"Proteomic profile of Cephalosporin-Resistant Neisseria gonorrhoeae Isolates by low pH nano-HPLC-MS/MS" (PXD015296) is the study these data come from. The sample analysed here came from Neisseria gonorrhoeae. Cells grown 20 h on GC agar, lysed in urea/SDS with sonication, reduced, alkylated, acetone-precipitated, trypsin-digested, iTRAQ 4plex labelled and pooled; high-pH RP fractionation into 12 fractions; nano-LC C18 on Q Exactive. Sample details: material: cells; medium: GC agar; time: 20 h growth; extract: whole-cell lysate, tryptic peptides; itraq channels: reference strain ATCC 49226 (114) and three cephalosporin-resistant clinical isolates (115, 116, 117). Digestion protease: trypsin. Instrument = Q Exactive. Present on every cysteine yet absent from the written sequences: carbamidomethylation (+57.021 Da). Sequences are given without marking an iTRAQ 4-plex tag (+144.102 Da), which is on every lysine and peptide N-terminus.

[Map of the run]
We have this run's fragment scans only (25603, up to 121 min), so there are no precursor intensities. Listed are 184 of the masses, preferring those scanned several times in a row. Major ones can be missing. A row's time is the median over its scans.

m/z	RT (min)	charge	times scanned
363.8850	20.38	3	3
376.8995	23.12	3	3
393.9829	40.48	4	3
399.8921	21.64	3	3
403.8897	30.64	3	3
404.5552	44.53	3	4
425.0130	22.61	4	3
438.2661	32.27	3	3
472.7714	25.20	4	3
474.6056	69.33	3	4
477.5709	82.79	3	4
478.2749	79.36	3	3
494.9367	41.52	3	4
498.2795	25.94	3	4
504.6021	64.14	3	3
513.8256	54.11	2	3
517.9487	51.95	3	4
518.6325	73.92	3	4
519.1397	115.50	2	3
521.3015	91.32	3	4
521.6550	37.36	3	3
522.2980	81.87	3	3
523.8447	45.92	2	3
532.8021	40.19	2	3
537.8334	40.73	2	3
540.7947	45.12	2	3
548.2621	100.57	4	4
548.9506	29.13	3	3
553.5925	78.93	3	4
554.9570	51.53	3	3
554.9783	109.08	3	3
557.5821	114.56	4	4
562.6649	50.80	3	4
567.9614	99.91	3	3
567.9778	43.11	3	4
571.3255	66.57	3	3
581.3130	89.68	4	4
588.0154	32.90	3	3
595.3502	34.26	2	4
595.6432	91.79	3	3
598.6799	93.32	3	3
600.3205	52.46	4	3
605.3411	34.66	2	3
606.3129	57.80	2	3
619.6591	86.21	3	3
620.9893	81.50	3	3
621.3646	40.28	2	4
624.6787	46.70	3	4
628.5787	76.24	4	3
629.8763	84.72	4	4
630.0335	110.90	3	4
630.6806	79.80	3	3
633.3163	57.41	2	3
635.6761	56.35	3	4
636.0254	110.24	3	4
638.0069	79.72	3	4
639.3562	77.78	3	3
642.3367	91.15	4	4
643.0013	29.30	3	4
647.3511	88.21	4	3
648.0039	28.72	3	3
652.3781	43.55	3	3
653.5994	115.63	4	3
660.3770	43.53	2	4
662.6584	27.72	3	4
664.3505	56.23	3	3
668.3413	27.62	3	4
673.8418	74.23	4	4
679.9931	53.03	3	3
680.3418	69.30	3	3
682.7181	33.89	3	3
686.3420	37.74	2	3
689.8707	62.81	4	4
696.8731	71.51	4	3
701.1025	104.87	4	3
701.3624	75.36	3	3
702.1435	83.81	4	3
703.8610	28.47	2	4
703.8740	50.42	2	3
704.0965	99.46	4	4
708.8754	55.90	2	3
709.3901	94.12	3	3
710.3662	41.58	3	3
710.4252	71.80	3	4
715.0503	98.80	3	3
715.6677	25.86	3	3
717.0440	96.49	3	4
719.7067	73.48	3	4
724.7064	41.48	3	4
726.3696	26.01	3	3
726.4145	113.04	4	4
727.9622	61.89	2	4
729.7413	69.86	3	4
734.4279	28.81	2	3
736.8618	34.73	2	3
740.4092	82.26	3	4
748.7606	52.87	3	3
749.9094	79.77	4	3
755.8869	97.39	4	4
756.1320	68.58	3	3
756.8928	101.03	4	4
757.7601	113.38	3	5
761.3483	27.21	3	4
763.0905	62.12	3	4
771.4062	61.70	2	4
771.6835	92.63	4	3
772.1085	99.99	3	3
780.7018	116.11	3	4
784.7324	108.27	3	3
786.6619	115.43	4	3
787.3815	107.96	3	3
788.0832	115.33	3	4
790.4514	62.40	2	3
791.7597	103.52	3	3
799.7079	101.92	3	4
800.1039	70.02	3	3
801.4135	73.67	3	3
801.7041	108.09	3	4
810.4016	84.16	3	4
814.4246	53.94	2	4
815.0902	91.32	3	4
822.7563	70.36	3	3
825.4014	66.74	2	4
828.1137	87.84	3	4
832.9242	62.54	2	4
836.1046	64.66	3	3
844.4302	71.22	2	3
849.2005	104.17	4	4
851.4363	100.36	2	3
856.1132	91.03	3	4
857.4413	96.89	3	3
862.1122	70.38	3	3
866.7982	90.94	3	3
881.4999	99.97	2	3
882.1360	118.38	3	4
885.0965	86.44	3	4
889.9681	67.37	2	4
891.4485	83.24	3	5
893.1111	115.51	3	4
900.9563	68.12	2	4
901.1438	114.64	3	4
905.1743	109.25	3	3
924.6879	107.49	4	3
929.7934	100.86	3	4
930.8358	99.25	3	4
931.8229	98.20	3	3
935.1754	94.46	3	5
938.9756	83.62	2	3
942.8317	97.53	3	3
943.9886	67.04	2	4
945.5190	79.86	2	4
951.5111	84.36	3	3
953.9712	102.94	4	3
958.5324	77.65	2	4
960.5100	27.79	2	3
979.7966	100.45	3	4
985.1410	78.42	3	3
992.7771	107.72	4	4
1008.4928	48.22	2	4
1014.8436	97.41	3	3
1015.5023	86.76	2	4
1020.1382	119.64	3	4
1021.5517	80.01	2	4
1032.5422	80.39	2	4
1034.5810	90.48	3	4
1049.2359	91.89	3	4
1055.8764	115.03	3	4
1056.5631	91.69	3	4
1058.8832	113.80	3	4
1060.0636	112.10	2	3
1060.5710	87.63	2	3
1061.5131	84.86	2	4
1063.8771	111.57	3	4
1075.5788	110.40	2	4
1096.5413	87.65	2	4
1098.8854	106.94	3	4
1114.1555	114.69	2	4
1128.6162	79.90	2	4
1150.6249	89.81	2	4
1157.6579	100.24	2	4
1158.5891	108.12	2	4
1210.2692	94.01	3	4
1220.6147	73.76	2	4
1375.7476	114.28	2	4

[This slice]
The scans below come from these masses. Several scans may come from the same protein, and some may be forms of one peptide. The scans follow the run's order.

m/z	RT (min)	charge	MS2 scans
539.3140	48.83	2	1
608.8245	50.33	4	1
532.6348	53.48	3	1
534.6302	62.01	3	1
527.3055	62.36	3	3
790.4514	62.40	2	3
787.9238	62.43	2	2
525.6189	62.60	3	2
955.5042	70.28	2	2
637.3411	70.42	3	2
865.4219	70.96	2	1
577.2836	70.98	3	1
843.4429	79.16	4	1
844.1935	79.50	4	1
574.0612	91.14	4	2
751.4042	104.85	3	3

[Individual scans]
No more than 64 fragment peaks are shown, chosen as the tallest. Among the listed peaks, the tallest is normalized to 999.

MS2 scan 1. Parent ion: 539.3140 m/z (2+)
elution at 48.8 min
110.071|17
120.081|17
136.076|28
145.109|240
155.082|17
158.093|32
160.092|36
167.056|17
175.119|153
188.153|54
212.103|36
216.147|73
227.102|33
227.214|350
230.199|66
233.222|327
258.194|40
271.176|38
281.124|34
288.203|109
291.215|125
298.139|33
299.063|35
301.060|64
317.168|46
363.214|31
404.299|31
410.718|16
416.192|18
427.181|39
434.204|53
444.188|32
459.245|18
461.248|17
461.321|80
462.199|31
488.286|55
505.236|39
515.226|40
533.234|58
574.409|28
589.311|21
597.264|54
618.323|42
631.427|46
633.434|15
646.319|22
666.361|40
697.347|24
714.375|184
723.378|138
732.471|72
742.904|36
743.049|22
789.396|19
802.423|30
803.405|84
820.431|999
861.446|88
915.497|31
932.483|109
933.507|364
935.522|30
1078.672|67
Call: LPGGSYALR [almost certain, 99%]
Annotation:
m/z 136.076: Y immonium
m/z 145.109: tag ion
m/z 158.093: y1-NH3
m/z 175.119: y1
m/z 212.103: PGG internal
m/z 230.199: a1
m/z 258.194: b1
m/z 271.176: y2-NH3
m/z 288.203: y2
m/z 410.718: y8²⁺
m/z 462.199: PGGSY internal
m/z 533.234: PGGSYA internal
m/z 666.361: y6
m/z 723.378: y7
m/z 802.423: y8-H2O
m/z 803.405: y8-NH3
m/z 820.431: y8
Likely interfering peptide: AFPEAELR (2+), giving b2 363.214, y4 488.286, b4 589.311, y6 714.375, y7 861.446

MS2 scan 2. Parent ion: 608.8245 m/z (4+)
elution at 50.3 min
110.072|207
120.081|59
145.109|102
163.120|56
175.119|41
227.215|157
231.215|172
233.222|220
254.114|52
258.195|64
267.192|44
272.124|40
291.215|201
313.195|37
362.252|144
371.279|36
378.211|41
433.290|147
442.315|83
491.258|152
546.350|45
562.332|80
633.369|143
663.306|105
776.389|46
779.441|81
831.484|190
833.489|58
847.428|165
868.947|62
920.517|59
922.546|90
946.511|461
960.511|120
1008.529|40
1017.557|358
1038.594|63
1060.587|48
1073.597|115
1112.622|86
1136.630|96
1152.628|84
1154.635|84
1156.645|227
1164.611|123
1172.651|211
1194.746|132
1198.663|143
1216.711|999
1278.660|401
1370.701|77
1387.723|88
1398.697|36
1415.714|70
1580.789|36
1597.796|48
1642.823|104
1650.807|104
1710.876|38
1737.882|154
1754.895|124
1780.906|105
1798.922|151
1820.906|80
Call: EKLGDDAFNHPSSLAEAAK [almost certain, 99%]
Annotation:
m/z 110.072: H immonium
m/z 120.081: F immonium
m/z 145.109: tag ion
m/z 254.114: PSS-H2O internal
m/z 272.124: PSS internal
m/z 291.215: y1
m/z 362.252: y2
m/z 433.290: y3
m/z 546.350: b2
m/z 562.332: y4
m/z 633.369: y5
m/z 831.484: b5
m/z 833.489: y7
m/z 920.517: y8
m/z 946.511: b6
m/z 1136.630: y10-H2O
m/z 1154.635: y10
m/z 1164.611: b8
m/z 1278.660: b9
m/z 1387.723: a10
m/z 1398.697: b10-NH3
m/z 1415.714: b10

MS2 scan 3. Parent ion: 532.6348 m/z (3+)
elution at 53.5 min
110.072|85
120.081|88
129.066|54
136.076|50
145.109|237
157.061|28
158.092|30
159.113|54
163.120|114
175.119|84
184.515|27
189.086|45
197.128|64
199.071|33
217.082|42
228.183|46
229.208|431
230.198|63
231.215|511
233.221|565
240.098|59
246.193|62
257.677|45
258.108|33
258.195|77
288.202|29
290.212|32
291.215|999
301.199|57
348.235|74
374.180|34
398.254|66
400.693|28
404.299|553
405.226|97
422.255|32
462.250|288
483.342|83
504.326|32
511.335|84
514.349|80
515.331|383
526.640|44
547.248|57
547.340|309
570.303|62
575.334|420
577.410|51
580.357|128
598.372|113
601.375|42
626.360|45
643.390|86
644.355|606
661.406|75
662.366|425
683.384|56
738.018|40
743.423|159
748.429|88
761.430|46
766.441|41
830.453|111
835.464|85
Call: LM[Oxidation]GISVSSEQIK [almost certain, 99%]
Annotation:
m/z 145.109: tag ion
m/z 189.086: SE-CO internal
m/z 199.071: SE-H2O internal
m/z 217.082: SE internal
m/z 230.198: a1
m/z 240.098: EQ-H2O internal
m/z 258.108: EQ internal
m/z 258.195: b1
m/z 291.215: y1
m/z 398.254: b3-CH4SO
m/z 404.299: y2
m/z 405.226: b2
m/z 462.250: b3
m/z 511.335: b4-CH4SO
m/z 514.349: y3-H2O
m/z 515.331: y3-NH3
m/z 547.340: a4
m/z 575.334: b4
m/z 643.390: y4-H2O
m/z 644.355: b5-H2O
m/z 661.406: y4
m/z 662.366: b5
m/z 743.423: b6-H2O
m/z 748.429: y5
m/z 761.430: b6
m/z 830.453: b7-H2O
m/z 835.464: y6

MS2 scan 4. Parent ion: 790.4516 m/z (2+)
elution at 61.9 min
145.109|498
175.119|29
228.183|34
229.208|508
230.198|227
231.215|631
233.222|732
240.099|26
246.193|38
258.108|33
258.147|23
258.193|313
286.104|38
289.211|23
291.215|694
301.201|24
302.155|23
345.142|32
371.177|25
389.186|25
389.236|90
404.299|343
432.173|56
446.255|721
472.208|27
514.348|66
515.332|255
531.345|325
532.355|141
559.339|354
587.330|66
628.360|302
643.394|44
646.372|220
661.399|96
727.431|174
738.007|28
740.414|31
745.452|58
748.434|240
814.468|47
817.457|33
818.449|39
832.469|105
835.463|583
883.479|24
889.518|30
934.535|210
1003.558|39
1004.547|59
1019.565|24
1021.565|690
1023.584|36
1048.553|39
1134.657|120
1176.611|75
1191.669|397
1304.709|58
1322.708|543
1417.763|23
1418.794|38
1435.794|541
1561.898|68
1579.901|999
Relative to scan 3, the neutral mass is about 15.99 Da lighter. The peaks in common include that scan's b1, y1, y2, y4, y5 and y6. Shifted by that mass: that scan's b2 to 389.236, b3 to 446.255, b4 to 559.339, b5 to 646.372.
Call: LMGISVSSEQIK [almost certain, 99%]
Annotation:
m/z 145.109: tag ion
m/z 230.198: a1
m/z 240.099: EQ-H2O internal
m/z 258.108: EQ internal
m/z 258.147: GIS internal
m/z 258.193: b1
m/z 291.215: y1
m/z 302.155: MGI internal
m/z 345.142: SEQ internal
m/z 389.186: MGIS internal
m/z 389.236: b2
m/z 404.299: y2
m/z 432.173: SSEQ internal
m/z 446.255: b3
m/z 514.348: y3-H2O
m/z 515.332: y3-NH3
m/z 531.345: a4
m/z 532.355: y3
m/z 559.339: b4
m/z 587.330: y10-H2O²⁺
m/z 628.360: b5-H2O
m/z 643.394: y4-H2O
m/z 646.372: b5
m/z 661.399: y4
m/z 727.431: b6-H2O
m/z 748.434: y5
m/z 814.468: b7-H2O
m/z 817.457: y6-H2O
m/z 832.469: b7
m/z 835.463: y6
m/z 934.535: y7
m/z 1003.558: y8-H2O
m/z 1004.547: y8-NH3
m/z 1021.565: y8
m/z 1048.553: b9
m/z 1134.657: y9
m/z 1176.611: b10
m/z 1191.669: y10
m/z 1304.709: y11-H2O
m/z 1322.708: y11
m/z 1579.901: prec

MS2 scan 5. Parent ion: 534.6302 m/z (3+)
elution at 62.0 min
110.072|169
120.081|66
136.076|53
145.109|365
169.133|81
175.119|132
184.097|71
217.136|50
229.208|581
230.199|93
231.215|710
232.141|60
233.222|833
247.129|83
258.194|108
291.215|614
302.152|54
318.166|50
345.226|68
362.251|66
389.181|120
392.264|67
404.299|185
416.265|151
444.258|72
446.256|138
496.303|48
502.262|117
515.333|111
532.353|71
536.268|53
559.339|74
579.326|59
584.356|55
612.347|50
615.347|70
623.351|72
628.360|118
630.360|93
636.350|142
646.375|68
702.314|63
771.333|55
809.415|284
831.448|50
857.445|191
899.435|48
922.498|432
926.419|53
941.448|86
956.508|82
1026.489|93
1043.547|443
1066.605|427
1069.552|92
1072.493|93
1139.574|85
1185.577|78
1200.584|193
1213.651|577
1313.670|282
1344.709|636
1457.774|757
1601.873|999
Relative to scan 4, this peptide measures about 21.98 Da heavier. The peaks in common include scan 4's b1, b3, b4, b5, y1, y2 and y3. Shifted by that mass: scan 4's y6 to 857.445, y7 to 956.508, y8 to 1043.547, y10 to 1213.651.
Call: LMGISVSSEQIK, carrying a sodium ion in place of a proton (+21.982 Da) at an undetermined site [highly likely, 90%]
Annotation:
m/z 145.109: tag ion
m/z 230.199: a1
m/z 258.194: b1
m/z 291.215: y1
m/z 302.152: MGI internal
m/z 404.299: y2
m/z 446.256: b3
m/z 515.333: y3-NH3
m/z 532.353: y3
m/z 559.339: b4
m/z 628.360: b5-H2O
m/z 646.375: b5
m/z 857.445: y6
m/z 956.508: y7
m/z 1043.547: y8
m/z 1213.651: y10
m/z 1601.873: prec

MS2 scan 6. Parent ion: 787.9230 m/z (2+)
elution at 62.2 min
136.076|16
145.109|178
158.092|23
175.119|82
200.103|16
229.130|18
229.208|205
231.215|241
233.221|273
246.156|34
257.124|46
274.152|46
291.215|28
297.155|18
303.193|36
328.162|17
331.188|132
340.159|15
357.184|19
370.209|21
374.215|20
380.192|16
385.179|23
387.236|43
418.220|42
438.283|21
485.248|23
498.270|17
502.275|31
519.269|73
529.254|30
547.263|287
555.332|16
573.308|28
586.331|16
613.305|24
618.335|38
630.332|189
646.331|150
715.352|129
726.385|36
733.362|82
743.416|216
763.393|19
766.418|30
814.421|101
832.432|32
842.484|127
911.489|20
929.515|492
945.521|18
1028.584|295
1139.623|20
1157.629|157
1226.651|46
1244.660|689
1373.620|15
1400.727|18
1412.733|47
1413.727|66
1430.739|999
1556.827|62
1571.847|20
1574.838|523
Call: WSEVSVLGAQQAR [almost certain, 99%]
Annotation:
m/z 145.109: tag ion
m/z 158.092: y1-NH3
m/z 175.119: y1
m/z 200.103: AQ internal
m/z 229.130: y2-NH3
m/z 246.156: y2
m/z 257.124: QQ internal
m/z 303.193: a1
m/z 328.162: AQQ internal
m/z 331.188: b1
m/z 370.209: LGAQ internal
m/z 374.215: y3
m/z 418.220: b2
m/z 485.248: y4-NH3
m/z 502.275: y4
m/z 519.269: a3
m/z 529.254: b3-H2O
m/z 547.263: b3
m/z 573.308: y5
m/z 613.305: y6-NH3
m/z 618.335: a4
m/z 630.332: y6
m/z 646.331: b4
m/z 715.352: b5-H2O
m/z 726.385: y7-NH3
m/z 733.362: b5
m/z 743.416: y7
m/z 814.421: b6-H2O
m/z 832.432: b6
m/z 842.484: y8
m/z 929.515: y9
m/z 945.521: b7
m/z 1028.584: y10
m/z 1139.623: y11-H2O
m/z 1157.629: y11
m/z 1226.651: y12-H2O
m/z 1244.660: y12
m/z 1400.727: b12
m/z 1574.838: prec

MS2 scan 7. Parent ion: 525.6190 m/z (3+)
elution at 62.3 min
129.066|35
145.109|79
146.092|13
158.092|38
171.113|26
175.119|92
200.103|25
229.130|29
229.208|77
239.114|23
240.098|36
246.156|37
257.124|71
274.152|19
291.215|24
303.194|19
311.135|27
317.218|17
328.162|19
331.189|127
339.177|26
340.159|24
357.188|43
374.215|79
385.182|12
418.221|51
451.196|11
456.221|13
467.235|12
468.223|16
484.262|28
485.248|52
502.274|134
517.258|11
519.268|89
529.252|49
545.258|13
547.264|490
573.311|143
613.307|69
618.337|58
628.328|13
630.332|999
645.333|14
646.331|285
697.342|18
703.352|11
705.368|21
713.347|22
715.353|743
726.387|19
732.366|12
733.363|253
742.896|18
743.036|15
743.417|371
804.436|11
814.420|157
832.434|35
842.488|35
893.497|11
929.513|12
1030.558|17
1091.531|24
The same neutral mass as scan 6, in a different charge state and at about the same time. Shared peaks include scan 6's y2, y3, y4, y5, y6, y7, y8 and y9.
Call: WSEVSVLGAQQAR [almost certain, 99%]
Annotation:
m/z 129.066: GA internal
m/z 145.109: tag ion
m/z 158.092: y1-NH3
m/z 171.113: LG internal
m/z 175.119: y1
m/z 200.103: AQ internal
m/z 229.130: y2-NH3
m/z 246.156: y2
m/z 257.124: QQ internal
m/z 303.194: a1
m/z 328.162: AQQ internal
m/z 331.189: b1
m/z 357.188: y3-NH3
m/z 374.215: y3
m/z 385.182: GAQQ internal
m/z 418.221: b2
m/z 484.262: y4-H2O
m/z 485.248: y4-NH3
m/z 502.274: y4
m/z 519.268: a3
m/z 529.252: b3-H2O
m/z 547.264: b3
m/z 573.311: y5
m/z 613.307: y6-NH3
m/z 618.337: a4
m/z 628.328: b4-H2O
m/z 630.332: y6
m/z 646.331: b4
m/z 705.368: a5
m/z 715.353: b5-H2O
m/z 726.387: y7-NH3
m/z 733.363: b5
m/z 743.417: y7
m/z 804.436: a6
m/z 814.420: b6-H2O
m/z 832.434: b6
m/z 842.488: y8
m/z 929.513: y9

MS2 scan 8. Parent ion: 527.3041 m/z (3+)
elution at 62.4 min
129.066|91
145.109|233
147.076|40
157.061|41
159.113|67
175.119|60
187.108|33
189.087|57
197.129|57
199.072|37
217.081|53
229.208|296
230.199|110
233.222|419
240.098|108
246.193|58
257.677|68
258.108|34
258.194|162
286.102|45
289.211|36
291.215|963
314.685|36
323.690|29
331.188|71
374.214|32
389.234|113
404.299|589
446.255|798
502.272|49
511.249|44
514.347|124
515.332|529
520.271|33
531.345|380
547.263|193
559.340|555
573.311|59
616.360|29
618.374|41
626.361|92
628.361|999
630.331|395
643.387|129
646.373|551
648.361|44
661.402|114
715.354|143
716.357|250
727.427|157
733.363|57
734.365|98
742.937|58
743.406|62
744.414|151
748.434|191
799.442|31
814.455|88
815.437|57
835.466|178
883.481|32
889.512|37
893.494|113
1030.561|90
Same neutral mass as scan 4, at another charge and at about the same time. The peaks in common include that scan's b3, b4, b5, y1, y2, y4, y5 and y6.
Call: LMGISVSSEQIK [almost certain, 99%]
Annotation:
m/z 145.109: tag ion
m/z 159.113: SV-CO internal
m/z 187.108: SV internal
m/z 189.087: SE-CO internal
m/z 199.072: SE-H2O internal
m/z 217.081: SE internal
m/z 230.199: a1
m/z 240.098: EQ-H2O internal
m/z 258.108: EQ internal
m/z 258.194: b1
m/z 291.215: y1
m/z 389.234: b2
m/z 404.299: y2
m/z 446.255: b3
m/z 514.347: y3-H2O
m/z 515.332: y3-NH3
m/z 531.345: a4
m/z 559.340: b4
m/z 618.374: a5
m/z 628.361: b5-H2O
m/z 643.387: y4-H2O
m/z 646.373: b5
m/z 661.402: y4
m/z 727.427: b6-H2O
m/z 748.434: y5
m/z 814.455: b7-H2O
m/z 835.466: y6

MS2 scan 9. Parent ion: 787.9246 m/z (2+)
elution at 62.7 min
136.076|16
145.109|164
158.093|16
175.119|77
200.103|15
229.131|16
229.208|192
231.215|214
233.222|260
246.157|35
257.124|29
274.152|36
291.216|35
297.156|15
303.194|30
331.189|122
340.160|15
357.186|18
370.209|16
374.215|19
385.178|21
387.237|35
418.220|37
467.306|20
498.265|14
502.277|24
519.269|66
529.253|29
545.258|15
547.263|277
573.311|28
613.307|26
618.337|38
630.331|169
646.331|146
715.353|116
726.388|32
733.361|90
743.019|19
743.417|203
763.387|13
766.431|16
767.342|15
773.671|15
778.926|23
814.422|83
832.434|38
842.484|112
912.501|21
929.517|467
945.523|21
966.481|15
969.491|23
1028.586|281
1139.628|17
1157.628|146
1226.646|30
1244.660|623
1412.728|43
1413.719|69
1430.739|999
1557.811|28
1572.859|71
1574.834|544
The same neutral mass as scan 7, at another charge and at about the same time. Shared peaks include that scan's y2, y3, y4, y5, y6, y7, y8 and y9.
Call: WSEVSVLGAQQAR [almost certain, 99%]
Annotation:
m/z 145.109: tag ion
m/z 158.093: y1-NH3
m/z 175.119: y1
m/z 200.103: AQ internal
m/z 229.131: y2-NH3
m/z 246.157: y2
m/z 257.124: QQ internal
m/z 303.194: a1
m/z 331.189: b1
m/z 357.186: y3-NH3
m/z 370.209: LGAQ internal
m/z 374.215: y3
m/z 418.220: b2
m/z 502.277: y4
m/z 519.269: a3
m/z 529.253: b3-H2O
m/z 547.263: b3
m/z 573.311: y5
m/z 613.307: y6-NH3
m/z 618.337: a4
m/z 630.331: y6
m/z 646.331: b4
m/z 715.353: b5-H2O
m/z 726.388: y7-NH3
m/z 733.361: b5
m/z 743.417: y7
m/z 778.926: prec-H2O²⁺
m/z 814.422: b6-H2O
m/z 832.434: b6
m/z 842.484: y8
m/z 929.517: y9
m/z 945.523: b7
m/z 1028.586: y10
m/z 1157.628: y11
m/z 1226.646: y12-H2O
m/z 1244.660: y12
m/z 1574.834: prec

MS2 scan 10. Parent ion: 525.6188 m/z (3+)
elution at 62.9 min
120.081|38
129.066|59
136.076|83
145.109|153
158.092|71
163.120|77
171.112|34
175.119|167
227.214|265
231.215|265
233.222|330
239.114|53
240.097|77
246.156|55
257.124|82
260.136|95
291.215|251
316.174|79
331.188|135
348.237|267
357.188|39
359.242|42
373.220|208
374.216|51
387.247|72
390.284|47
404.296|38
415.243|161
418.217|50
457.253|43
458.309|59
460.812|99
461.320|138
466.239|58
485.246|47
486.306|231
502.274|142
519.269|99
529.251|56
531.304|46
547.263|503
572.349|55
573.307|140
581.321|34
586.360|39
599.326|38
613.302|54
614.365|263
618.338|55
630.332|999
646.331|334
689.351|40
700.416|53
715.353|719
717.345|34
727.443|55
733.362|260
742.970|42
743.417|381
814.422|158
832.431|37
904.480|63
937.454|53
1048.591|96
Same neutral mass as scan 9, in a different charge state and at about the same time. Shared peaks include scan 9's b6, y1, y2, y3, y4, y5, y6 and y7.
Call: WSEVSVLGAQQAR [almost certain, 99%]
Annotation:
m/z 129.066: GA internal
m/z 145.109: tag ion
m/z 158.092: y1-NH3
m/z 171.112: LG internal
m/z 175.119: y1
m/z 246.156: y2
m/z 257.124: QQ internal
m/z 331.188: b1
m/z 357.188: y3-NH3
m/z 374.216: y3
m/z 418.217: b2
m/z 485.246: y4-NH3
m/z 502.274: y4
m/z 519.269: a3
m/z 529.251: b3-H2O
m/z 547.263: b3
m/z 573.307: y5
m/z 613.302: y6-NH3
m/z 618.338: a4
m/z 630.332: y6
m/z 646.331: b4
m/z 715.353: b5-H2O
m/z 733.362: b5
m/z 743.417: y7
m/z 814.422: b6-H2O
m/z 832.431: b6
Likely interfering peptide: DLIQIQQQLGK (3+), giving y1 291.215, y2 348.237, b2 373.220, y3 461.320, b3 486.306, b4 614.365, b5 727.443

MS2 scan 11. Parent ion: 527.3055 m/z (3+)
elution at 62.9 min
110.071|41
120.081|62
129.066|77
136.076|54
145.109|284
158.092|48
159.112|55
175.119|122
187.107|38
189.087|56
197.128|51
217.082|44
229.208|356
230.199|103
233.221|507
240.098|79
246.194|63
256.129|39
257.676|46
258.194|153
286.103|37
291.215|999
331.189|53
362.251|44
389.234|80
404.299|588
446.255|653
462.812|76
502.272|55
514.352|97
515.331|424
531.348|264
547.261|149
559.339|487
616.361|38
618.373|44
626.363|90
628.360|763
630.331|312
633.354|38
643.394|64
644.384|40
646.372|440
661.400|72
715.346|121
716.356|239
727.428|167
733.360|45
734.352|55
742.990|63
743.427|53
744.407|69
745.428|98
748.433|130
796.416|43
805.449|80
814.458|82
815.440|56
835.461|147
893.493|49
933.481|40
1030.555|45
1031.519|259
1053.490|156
Same precursor as scan 8. Recurring here: scan 8's b3, b4, b5, y1, y2, y4, y5 and y6.
Call: LMGISVSSEQIK [almost certain, 99%]
Annotation:
m/z 145.109: tag ion
m/z 159.112: SV-CO internal
m/z 187.107: SV internal
m/z 189.087: SE-CO internal
m/z 217.082: SE internal
m/z 230.199: a1
m/z 258.194: b1
m/z 291.215: y1
m/z 389.234: b2
m/z 404.299: y2
m/z 446.255: b3
m/z 515.331: y3-NH3
m/z 531.348: a4
m/z 559.339: b4
m/z 618.373: a5
m/z 628.360: b5-H2O
m/z 643.394: y4-H2O
m/z 646.372: b5
m/z 661.400: y4
m/z 727.428: b6-H2O
m/z 748.433: y5
m/z 814.458: b7-H2O
m/z 835.461: y6

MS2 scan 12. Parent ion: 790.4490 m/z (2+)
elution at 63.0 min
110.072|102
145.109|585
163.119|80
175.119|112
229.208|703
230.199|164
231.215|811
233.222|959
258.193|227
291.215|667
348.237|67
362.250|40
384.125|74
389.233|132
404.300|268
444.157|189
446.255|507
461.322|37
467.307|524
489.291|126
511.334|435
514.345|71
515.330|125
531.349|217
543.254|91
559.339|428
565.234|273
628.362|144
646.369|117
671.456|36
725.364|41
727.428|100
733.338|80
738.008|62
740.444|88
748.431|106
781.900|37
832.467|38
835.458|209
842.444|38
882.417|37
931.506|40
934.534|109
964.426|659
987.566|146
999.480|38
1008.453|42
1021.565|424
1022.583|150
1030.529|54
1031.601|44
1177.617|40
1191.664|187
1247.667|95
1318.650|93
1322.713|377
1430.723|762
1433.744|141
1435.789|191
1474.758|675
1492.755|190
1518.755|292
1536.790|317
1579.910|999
Same precursor as scan 4. Recurring here: scan 4's y1, y2, y5, y6, y7, y8, y10 and y11.
Call: LMGISVSSEQIK [almost certain, 99%]
Annotation:
m/z 145.109: tag ion
m/z 230.199: a1
m/z 258.193: b1
m/z 291.215: y1
m/z 389.233: b2
m/z 404.300: y2
m/z 446.255: b3
m/z 514.345: y3-H2O
m/z 515.330: y3-NH3
m/z 559.339: b4
m/z 628.362: b5-H2O
m/z 646.369: b5
m/z 727.428: b6-H2O
m/z 748.431: y5
m/z 832.467: b7
m/z 835.458: y6
m/z 934.534: y7
m/z 1021.565: y8
m/z 1030.529: b9-H2O
m/z 1191.664: y10
m/z 1322.713: y11

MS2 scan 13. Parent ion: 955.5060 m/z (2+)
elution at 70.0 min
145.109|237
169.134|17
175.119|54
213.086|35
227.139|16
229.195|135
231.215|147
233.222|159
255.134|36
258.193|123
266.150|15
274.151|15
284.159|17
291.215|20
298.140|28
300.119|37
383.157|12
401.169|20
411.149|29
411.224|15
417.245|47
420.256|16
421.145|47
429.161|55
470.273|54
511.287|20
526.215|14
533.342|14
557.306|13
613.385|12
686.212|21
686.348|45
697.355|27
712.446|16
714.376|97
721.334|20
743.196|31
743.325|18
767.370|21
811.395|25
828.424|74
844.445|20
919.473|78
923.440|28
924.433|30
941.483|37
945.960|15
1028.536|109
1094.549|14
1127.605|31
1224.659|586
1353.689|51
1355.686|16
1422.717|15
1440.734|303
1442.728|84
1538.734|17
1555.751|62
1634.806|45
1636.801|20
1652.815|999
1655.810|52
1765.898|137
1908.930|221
Call: IPDSEPVSINPAELER [almost certain, 99%]
Annotation:
m/z 145.109: tag ion
m/z 175.119: y1
m/z 213.086: PD internal
m/z 258.193: b1
m/z 266.150: PVS-H2O internal
m/z 284.159: PVS internal
m/z 298.140: PAE internal
m/z 300.119: PDS internal
m/z 411.224: PAEL internal
m/z 417.245: y3
m/z 429.161: PDSE internal
m/z 470.273: b3
m/z 511.287: PVSIN internal
m/z 526.215: PDSEP internal
m/z 557.306: b4
m/z 686.348: b5
m/z 697.355: y6-NH3
m/z 714.376: y6
m/z 811.395: y7-NH3
m/z 828.424: y7
m/z 1028.536: y9
m/z 1127.605: y10
m/z 1224.659: y11
m/z 1422.717: y13-H2O
m/z 1440.734: y13
m/z 1538.734: y14-NH3
m/z 1555.751: y14
m/z 1634.806: y15-H2O
m/z 1652.815: y15

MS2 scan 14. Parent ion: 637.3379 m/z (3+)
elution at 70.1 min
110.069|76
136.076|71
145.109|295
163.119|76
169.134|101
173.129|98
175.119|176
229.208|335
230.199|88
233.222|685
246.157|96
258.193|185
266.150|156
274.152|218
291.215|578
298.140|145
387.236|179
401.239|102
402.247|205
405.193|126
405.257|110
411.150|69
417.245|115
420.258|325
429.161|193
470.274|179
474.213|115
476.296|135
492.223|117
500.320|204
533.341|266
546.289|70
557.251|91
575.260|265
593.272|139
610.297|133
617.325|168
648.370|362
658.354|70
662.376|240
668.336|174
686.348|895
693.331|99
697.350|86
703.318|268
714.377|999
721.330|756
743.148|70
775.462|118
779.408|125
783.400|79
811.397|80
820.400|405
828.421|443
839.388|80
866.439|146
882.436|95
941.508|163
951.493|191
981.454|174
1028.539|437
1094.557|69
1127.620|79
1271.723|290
The same neutral mass as scan 13, in a different charge state and at about the same time. The peaks in common include that scan's b1, b3, b5, y1, y3, y6, y7 and y9.
Call: IPDSEPVSINPAELER [almost certain, 99%]
Annotation:
m/z 145.109: tag ion
m/z 175.119: y1
m/z 230.199: a1
m/z 258.193: b1
m/z 298.140: PAE internal
m/z 417.245: y3
m/z 429.161: PDSE internal
m/z 470.274: b3
m/z 546.289: y4
m/z 617.325: y5
m/z 658.354: a5
m/z 668.336: b5-H2O
m/z 686.348: b5
m/z 697.350: y6-NH3
m/z 714.377: y6
m/z 783.400: b6
m/z 811.397: y7-NH3
m/z 828.421: y7
m/z 941.508: y8
m/z 951.493: b8-H2O
m/z 1028.539: y9

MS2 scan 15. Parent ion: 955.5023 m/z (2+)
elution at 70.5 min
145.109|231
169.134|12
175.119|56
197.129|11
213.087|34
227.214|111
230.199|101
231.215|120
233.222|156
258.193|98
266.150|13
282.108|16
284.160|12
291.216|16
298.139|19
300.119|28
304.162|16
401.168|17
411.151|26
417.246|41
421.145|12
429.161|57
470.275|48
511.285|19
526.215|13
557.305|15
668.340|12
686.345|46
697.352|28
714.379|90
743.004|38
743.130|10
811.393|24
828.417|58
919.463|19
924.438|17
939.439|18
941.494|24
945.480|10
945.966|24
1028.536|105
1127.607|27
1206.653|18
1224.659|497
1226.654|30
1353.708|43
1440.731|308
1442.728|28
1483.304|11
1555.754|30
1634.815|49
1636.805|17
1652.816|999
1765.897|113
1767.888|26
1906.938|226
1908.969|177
Same neutral mass as scan 14, in a different charge state and at about the same time. Shared peaks include scan 14's b1, b3, b5, y1, y3, y6, y7 and y9.
Call: IPDSEPVSINPAELER [almost certain, 99%]
Annotation:
m/z 145.109: tag ion
m/z 169.134: PV-CO internal
m/z 175.119: y1
m/z 197.129: PV internal
m/z 213.087: PD internal
m/z 230.199: a1
m/z 258.193: b1
m/z 266.150: PVS-H2O internal
m/z 282.108: PDS-H2O internal
m/z 284.160: PVS internal
m/z 298.139: PAE internal
m/z 300.119: PDS internal
m/z 304.162: y2
m/z 417.246: y3
m/z 429.161: PDSE internal
m/z 470.275: b3
m/z 511.285: PVSIN internal
m/z 526.215: PDSEP internal
m/z 557.305: b4
m/z 668.340: b5-H2O
m/z 686.345: b5
m/z 697.352: y6-NH3
m/z 714.379: y6
m/z 811.393: y7-NH3
m/z 828.417: y7
m/z 1028.536: y9
m/z 1127.607: y10
m/z 1206.653: y11-H2O
m/z 1224.659: y11
m/z 1353.708: y12
m/z 1440.731: y13
m/z 1555.754: y14
m/z 1634.815: y15-H2O
m/z 1652.816: y15

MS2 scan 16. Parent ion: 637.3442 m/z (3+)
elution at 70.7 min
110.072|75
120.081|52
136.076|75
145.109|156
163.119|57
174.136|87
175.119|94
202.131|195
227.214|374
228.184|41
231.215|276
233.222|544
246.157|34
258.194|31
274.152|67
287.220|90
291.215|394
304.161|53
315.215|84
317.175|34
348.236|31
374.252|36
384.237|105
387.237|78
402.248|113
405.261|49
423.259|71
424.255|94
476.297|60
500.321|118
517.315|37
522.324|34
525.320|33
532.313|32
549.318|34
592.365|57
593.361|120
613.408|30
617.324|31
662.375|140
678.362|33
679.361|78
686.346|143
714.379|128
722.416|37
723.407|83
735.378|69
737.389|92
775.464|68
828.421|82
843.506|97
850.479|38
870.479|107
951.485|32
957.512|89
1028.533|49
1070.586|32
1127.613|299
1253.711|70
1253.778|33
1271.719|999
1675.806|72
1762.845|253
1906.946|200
Same neutral mass as scan 13, in a different charge state. The peaks in common include that scan's b1, b5, y1, y6, y7, y9 and y10.
Call: IPDSEPVSINPAELER [highly likely, 90%]
Annotation:
m/z 145.109: tag ion
m/z 175.119: y1
m/z 258.194: b1
m/z 304.161: y2
m/z 617.324: y5
m/z 686.346: b5
m/z 714.379: y6
m/z 828.421: y7
m/z 951.485: b8-H2O
m/z 1028.533: y9
m/z 1127.613: y10

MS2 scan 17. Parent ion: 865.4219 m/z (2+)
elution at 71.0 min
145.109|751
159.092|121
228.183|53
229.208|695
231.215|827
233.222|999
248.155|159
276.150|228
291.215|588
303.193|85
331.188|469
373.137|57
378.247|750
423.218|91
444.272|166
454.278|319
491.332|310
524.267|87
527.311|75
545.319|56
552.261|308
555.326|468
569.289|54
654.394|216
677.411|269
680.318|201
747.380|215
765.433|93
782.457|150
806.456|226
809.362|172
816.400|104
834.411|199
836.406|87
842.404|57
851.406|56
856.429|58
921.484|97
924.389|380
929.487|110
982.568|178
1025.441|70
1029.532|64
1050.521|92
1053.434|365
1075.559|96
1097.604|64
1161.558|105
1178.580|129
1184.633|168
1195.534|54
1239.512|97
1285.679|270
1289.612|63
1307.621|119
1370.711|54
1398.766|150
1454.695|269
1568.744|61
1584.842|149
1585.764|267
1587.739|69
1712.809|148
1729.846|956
Call: MFEQEDEWISK [almost certain, 99%]
Annotation:
m/z 145.109: tag ion
m/z 159.092: W immonium
m/z 248.155: a1
m/z 276.150: b1
m/z 291.215: y1
m/z 373.137: QED internal
m/z 378.247: y2
m/z 423.218: b2
m/z 491.332: y3
m/z 524.267: a3
m/z 552.261: b3
m/z 677.411: y4
m/z 680.318: b4
m/z 806.456: y5
m/z 809.362: b5
m/z 921.484: y6
m/z 924.389: b6
m/z 1025.441: a7
m/z 1050.521: y7
m/z 1053.434: b7
m/z 1161.558: y8-NH3
m/z 1178.580: y8
m/z 1239.512: b8
m/z 1289.612: y9-H2O
m/z 1307.621: y9
m/z 1454.695: y10
Likely interfering peptide: WITSDSIQVTYK (2+), giving b2 444.272, y2 454.278, b3 545.319, y3 555.326, y4 654.394, b5 747.380, y5 782.457, b6 834.411, y7 982.568, b8 1075.559, y9 1184.633, y10 1285.679, y11 1398.766

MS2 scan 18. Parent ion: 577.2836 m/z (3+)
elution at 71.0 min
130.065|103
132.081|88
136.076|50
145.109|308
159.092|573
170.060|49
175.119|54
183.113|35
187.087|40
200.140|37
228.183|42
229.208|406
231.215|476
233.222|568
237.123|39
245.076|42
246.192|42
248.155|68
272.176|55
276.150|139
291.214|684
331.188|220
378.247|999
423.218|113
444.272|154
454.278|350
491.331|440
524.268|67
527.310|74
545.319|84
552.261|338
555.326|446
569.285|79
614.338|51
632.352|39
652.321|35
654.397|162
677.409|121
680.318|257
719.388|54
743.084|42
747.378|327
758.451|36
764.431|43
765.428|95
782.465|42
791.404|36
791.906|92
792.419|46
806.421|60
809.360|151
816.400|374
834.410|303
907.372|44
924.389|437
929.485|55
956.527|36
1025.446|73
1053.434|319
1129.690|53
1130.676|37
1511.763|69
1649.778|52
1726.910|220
Same neutral mass as scan 17, at another charge and at about the same time. The peaks in common include scan 17's b4, b5, b6, b7, y1, y2, y3 and y4.
Call: MFEQEDEWISK [almost certain, 99%]
Annotation:
m/z 145.109: tag ion
m/z 159.092: W immonium
m/z 245.076: ED internal
m/z 248.155: a1
m/z 276.150: b1
m/z 291.214: y1
m/z 378.247: y2
m/z 423.218: b2
m/z 491.331: y3
m/z 524.268: a3
m/z 552.261: b3
m/z 652.321: a4
m/z 677.409: y4
m/z 680.318: b4
m/z 809.360: b5
m/z 924.389: b6
m/z 1053.434: b7
Likely interfering peptide: WITSDSIQVTYK (3+), giving b2 444.272, y2 454.278, b3 545.319, y3 555.326, b4 632.352, y4 654.397, b5 747.378, b6 834.410

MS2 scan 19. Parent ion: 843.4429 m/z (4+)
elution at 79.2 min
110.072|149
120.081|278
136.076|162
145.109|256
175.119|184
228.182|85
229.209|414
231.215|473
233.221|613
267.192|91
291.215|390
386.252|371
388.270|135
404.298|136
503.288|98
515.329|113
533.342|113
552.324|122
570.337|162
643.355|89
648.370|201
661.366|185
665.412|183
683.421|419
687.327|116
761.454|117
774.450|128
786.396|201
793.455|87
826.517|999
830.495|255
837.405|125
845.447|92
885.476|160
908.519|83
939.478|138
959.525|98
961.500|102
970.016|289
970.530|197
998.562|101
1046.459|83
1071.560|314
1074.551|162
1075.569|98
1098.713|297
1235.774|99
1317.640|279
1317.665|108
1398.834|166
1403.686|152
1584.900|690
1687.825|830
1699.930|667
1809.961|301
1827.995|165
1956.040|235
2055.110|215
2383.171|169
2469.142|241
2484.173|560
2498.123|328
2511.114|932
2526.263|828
Call: IQPSLFEDNEVQQNGEYHKPTLNLLR [almost certain, 99%]
Annotation:
m/z 110.072: H immonium
m/z 120.081: F immonium
m/z 136.076: Y immonium
m/z 145.109: tag ion
m/z 175.119: y1
m/z 386.252: b2
m/z 515.329: y4
m/z 552.324: b4-H2O
m/z 570.337: b4
m/z 665.412: b5-H2O
m/z 683.421: b5
m/z 826.517: y7
m/z 830.495: b6
m/z 959.525: b7
m/z 1074.551: b8
m/z 1098.713: y8
m/z 1235.774: y9
m/z 1317.640: b10
m/z 1398.834: y10
m/z 1584.900: y12
m/z 1809.961: y14-NH3

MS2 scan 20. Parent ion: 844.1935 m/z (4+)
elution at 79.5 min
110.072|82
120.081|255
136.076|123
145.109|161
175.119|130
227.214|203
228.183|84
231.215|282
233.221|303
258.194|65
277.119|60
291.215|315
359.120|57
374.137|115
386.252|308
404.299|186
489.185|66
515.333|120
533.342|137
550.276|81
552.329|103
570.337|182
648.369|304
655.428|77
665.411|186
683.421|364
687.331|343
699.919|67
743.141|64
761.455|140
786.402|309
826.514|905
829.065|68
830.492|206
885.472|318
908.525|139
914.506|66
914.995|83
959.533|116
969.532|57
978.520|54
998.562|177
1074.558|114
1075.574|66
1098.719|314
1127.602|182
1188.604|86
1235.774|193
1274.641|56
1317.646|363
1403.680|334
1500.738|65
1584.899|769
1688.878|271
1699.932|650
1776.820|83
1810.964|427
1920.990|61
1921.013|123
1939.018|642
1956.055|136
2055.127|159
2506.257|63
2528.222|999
Call: IQPSLFEDNEVQQN[Deamidated]GEYHKPTLNLLR at M+2 [highly likely, 90%]
Annotation:
m/z 110.072: H immonium
m/z 120.081: F immonium
m/z 136.076: Y immonium
m/z 145.109: tag ion
m/z 175.119: y1
m/z 258.194: b1
m/z 277.119: FE internal
m/z 359.120: EDN internal
m/z 386.252: b2
m/z 515.333: y4
m/z 552.329: b4-H2O
m/z 570.337: b4
m/z 655.428: a5
m/z 665.411: b5-H2O
m/z 683.421: b5
m/z 699.919: y10²⁺
m/z 826.514: y7
m/z 830.492: b6
m/z 914.506: y14²⁺
m/z 959.533: b7
m/z 969.532: y15-H2O²⁺
m/z 978.520: y15²⁺
m/z 1074.558: b8
m/z 1098.719: y8
m/z 1188.604: b9
m/z 1235.774: y9
m/z 1317.646: b10
m/z 1584.899: y12
m/z 1699.932: y13
m/z 1810.964: y14-NH3
m/z 1939.018: y15-NH3
m/z 1956.055: y15
m/z 2055.127: y16
m/z 2528.222: b19-H2O

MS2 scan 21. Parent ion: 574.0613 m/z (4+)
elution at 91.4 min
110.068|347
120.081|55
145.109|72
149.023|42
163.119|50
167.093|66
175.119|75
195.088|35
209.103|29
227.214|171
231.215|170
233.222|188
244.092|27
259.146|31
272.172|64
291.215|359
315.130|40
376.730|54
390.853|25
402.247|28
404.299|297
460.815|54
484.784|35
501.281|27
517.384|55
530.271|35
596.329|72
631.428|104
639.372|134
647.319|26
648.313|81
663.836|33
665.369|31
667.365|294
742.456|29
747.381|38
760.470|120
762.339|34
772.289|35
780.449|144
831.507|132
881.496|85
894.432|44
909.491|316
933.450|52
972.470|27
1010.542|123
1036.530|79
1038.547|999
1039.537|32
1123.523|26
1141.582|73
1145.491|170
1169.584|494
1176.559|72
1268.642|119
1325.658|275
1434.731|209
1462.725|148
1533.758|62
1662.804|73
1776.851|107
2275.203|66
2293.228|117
Call: unassigned

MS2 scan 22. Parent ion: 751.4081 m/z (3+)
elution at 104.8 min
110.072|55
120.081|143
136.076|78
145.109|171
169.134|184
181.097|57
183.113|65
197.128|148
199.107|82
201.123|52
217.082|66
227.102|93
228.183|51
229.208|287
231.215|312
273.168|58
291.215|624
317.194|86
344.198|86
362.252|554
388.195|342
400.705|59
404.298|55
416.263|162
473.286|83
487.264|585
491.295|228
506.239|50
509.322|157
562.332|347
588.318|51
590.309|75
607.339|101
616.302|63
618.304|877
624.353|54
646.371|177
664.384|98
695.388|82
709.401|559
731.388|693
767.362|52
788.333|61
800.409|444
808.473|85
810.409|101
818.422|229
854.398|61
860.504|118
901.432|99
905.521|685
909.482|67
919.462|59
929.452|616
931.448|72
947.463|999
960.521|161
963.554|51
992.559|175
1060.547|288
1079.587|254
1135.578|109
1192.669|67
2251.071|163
Call: QDVMLSEILSSPVFAEAK [almost certain, 99%]
Annotation:
m/z 120.081: F immonium
m/z 145.109: tag ion
m/z 169.134: PV-CO internal
m/z 183.113: LS-H2O internal
m/z 197.128: PV internal
m/z 201.123: LS internal
m/z 217.082: SE internal
m/z 273.168: b1
m/z 291.215: y1
m/z 344.198: VML internal
m/z 362.252: y2
m/z 388.195: b2
m/z 473.286: y3-H2O
m/z 487.264: b3
m/z 491.295: y3
m/z 562.332: y4
m/z 590.309: a4
m/z 618.304: b4
m/z 709.401: y5
m/z 731.388: b5
m/z 800.409: b6-H2O
m/z 808.473: y6
m/z 818.422: b6
m/z 905.521: y7
m/z 919.462: a7
m/z 929.452: b7-H2O
m/z 947.463: b7
m/z 992.559: y8
m/z 1060.547: b8
m/z 1079.587: y9
m/z 1192.669: y10

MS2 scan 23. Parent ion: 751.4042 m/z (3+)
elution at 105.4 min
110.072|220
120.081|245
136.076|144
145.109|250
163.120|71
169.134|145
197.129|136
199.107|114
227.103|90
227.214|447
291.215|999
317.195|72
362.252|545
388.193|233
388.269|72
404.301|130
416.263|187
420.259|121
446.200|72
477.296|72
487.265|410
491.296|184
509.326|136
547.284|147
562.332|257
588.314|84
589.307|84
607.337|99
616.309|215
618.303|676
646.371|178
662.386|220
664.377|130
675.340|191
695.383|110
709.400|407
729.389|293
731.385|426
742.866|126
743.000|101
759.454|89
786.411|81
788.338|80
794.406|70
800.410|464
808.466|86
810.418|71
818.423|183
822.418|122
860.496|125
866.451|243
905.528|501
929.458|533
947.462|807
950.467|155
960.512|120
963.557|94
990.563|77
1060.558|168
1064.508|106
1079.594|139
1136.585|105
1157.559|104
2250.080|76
The same precursor as scan 22. Recurring here: scan 22's y1, y2, y3, y4, y5, y6, y7 and y9.
Call: QDVMLSEILSSPVFAEAK [almost certain, 99%]
Annotation:
m/z 120.081: F immonium
m/z 145.109: tag ion
m/z 169.134: PV-CO internal
m/z 197.129: PV internal
m/z 291.215: y1
m/z 362.252: y2
m/z 388.193: b2
m/z 487.265: b3
m/z 491.296: y3
m/z 562.332: y4
m/z 588.314: y10-NH3²⁺
m/z 618.303: b4
m/z 709.400: y5
m/z 731.385: b5
m/z 800.410: b6-H2O
m/z 808.466: y6
m/z 818.423: b6
m/z 905.528: y7
m/z 929.458: b7-H2O
m/z 947.462: b7
m/z 1060.558: b8
m/z 1079.594: y9

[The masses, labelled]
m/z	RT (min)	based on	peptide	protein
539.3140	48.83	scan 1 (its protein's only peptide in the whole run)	LPGGSYALR	GNA2132 (Q9K2R4) (rests on one peptide)
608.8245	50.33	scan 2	EKLGDDAFNHPSSLAEAAK	ppiD
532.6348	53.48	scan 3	LM[Oxidation]GISVSSEQIK	ppiD
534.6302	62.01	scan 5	LMGISVSSEQIK plus a sodium ion in place of a proton (+21.982 Da), site not determined	ppiD
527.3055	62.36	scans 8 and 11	LMGISVSSEQIK	ppiD
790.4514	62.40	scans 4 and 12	LMGISVSSEQIK	ppiD
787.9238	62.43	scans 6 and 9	WSEVSVLGAQQAR	ppiD
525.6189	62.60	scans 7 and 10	WSEVSVLGAQQAR	ppiD
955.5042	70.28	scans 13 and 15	IPDSEPVSINPAELER	Cell division protein FtsK (A0AB74EDK9)
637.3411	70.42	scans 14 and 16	IPDSEPVSINPAELER	Cell division protein FtsK (A0AB74EDK9)
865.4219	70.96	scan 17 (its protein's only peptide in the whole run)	MFEQEDEWISK	darP (rests on one peptide)
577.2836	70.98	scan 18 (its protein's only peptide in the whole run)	MFEQEDEWISK	darP (rests on one peptide)
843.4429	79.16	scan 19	IQPSLFEDNEVQQNGEYHKPTLNLLR	Cell division protein FtsK (A0AB74EDK9)
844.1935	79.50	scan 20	IQPSLFEDNEVQQN[Deamidated]GEYHKPTLNLLR at M+2	Cell division protein FtsK (A0AB74EDK9)
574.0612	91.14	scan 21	no label	-
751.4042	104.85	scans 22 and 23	QDVMLSEILSSPVFAEAK	Cell division protein FtsK (A0AB74EDK9)

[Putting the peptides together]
- Scans 2, 3, 4, 5, 6, 7, 8, 9, 10, 11 and 12: 3 peptides of Peptidyl-prolyl cis-trans isomerase (ppiD, A0A1D3H8T1). These scans cover residues 87-98, 280-298 and 408-420 of its 512 residues.
- Scans 13, 14, 15, 16, 19, 20, 22 and 23: 3 peptides of Cell division protein FtsK (ftsK_2, A0AB74EDK9). These scans cover residues 309-350 and 431-448 of its 812 residues.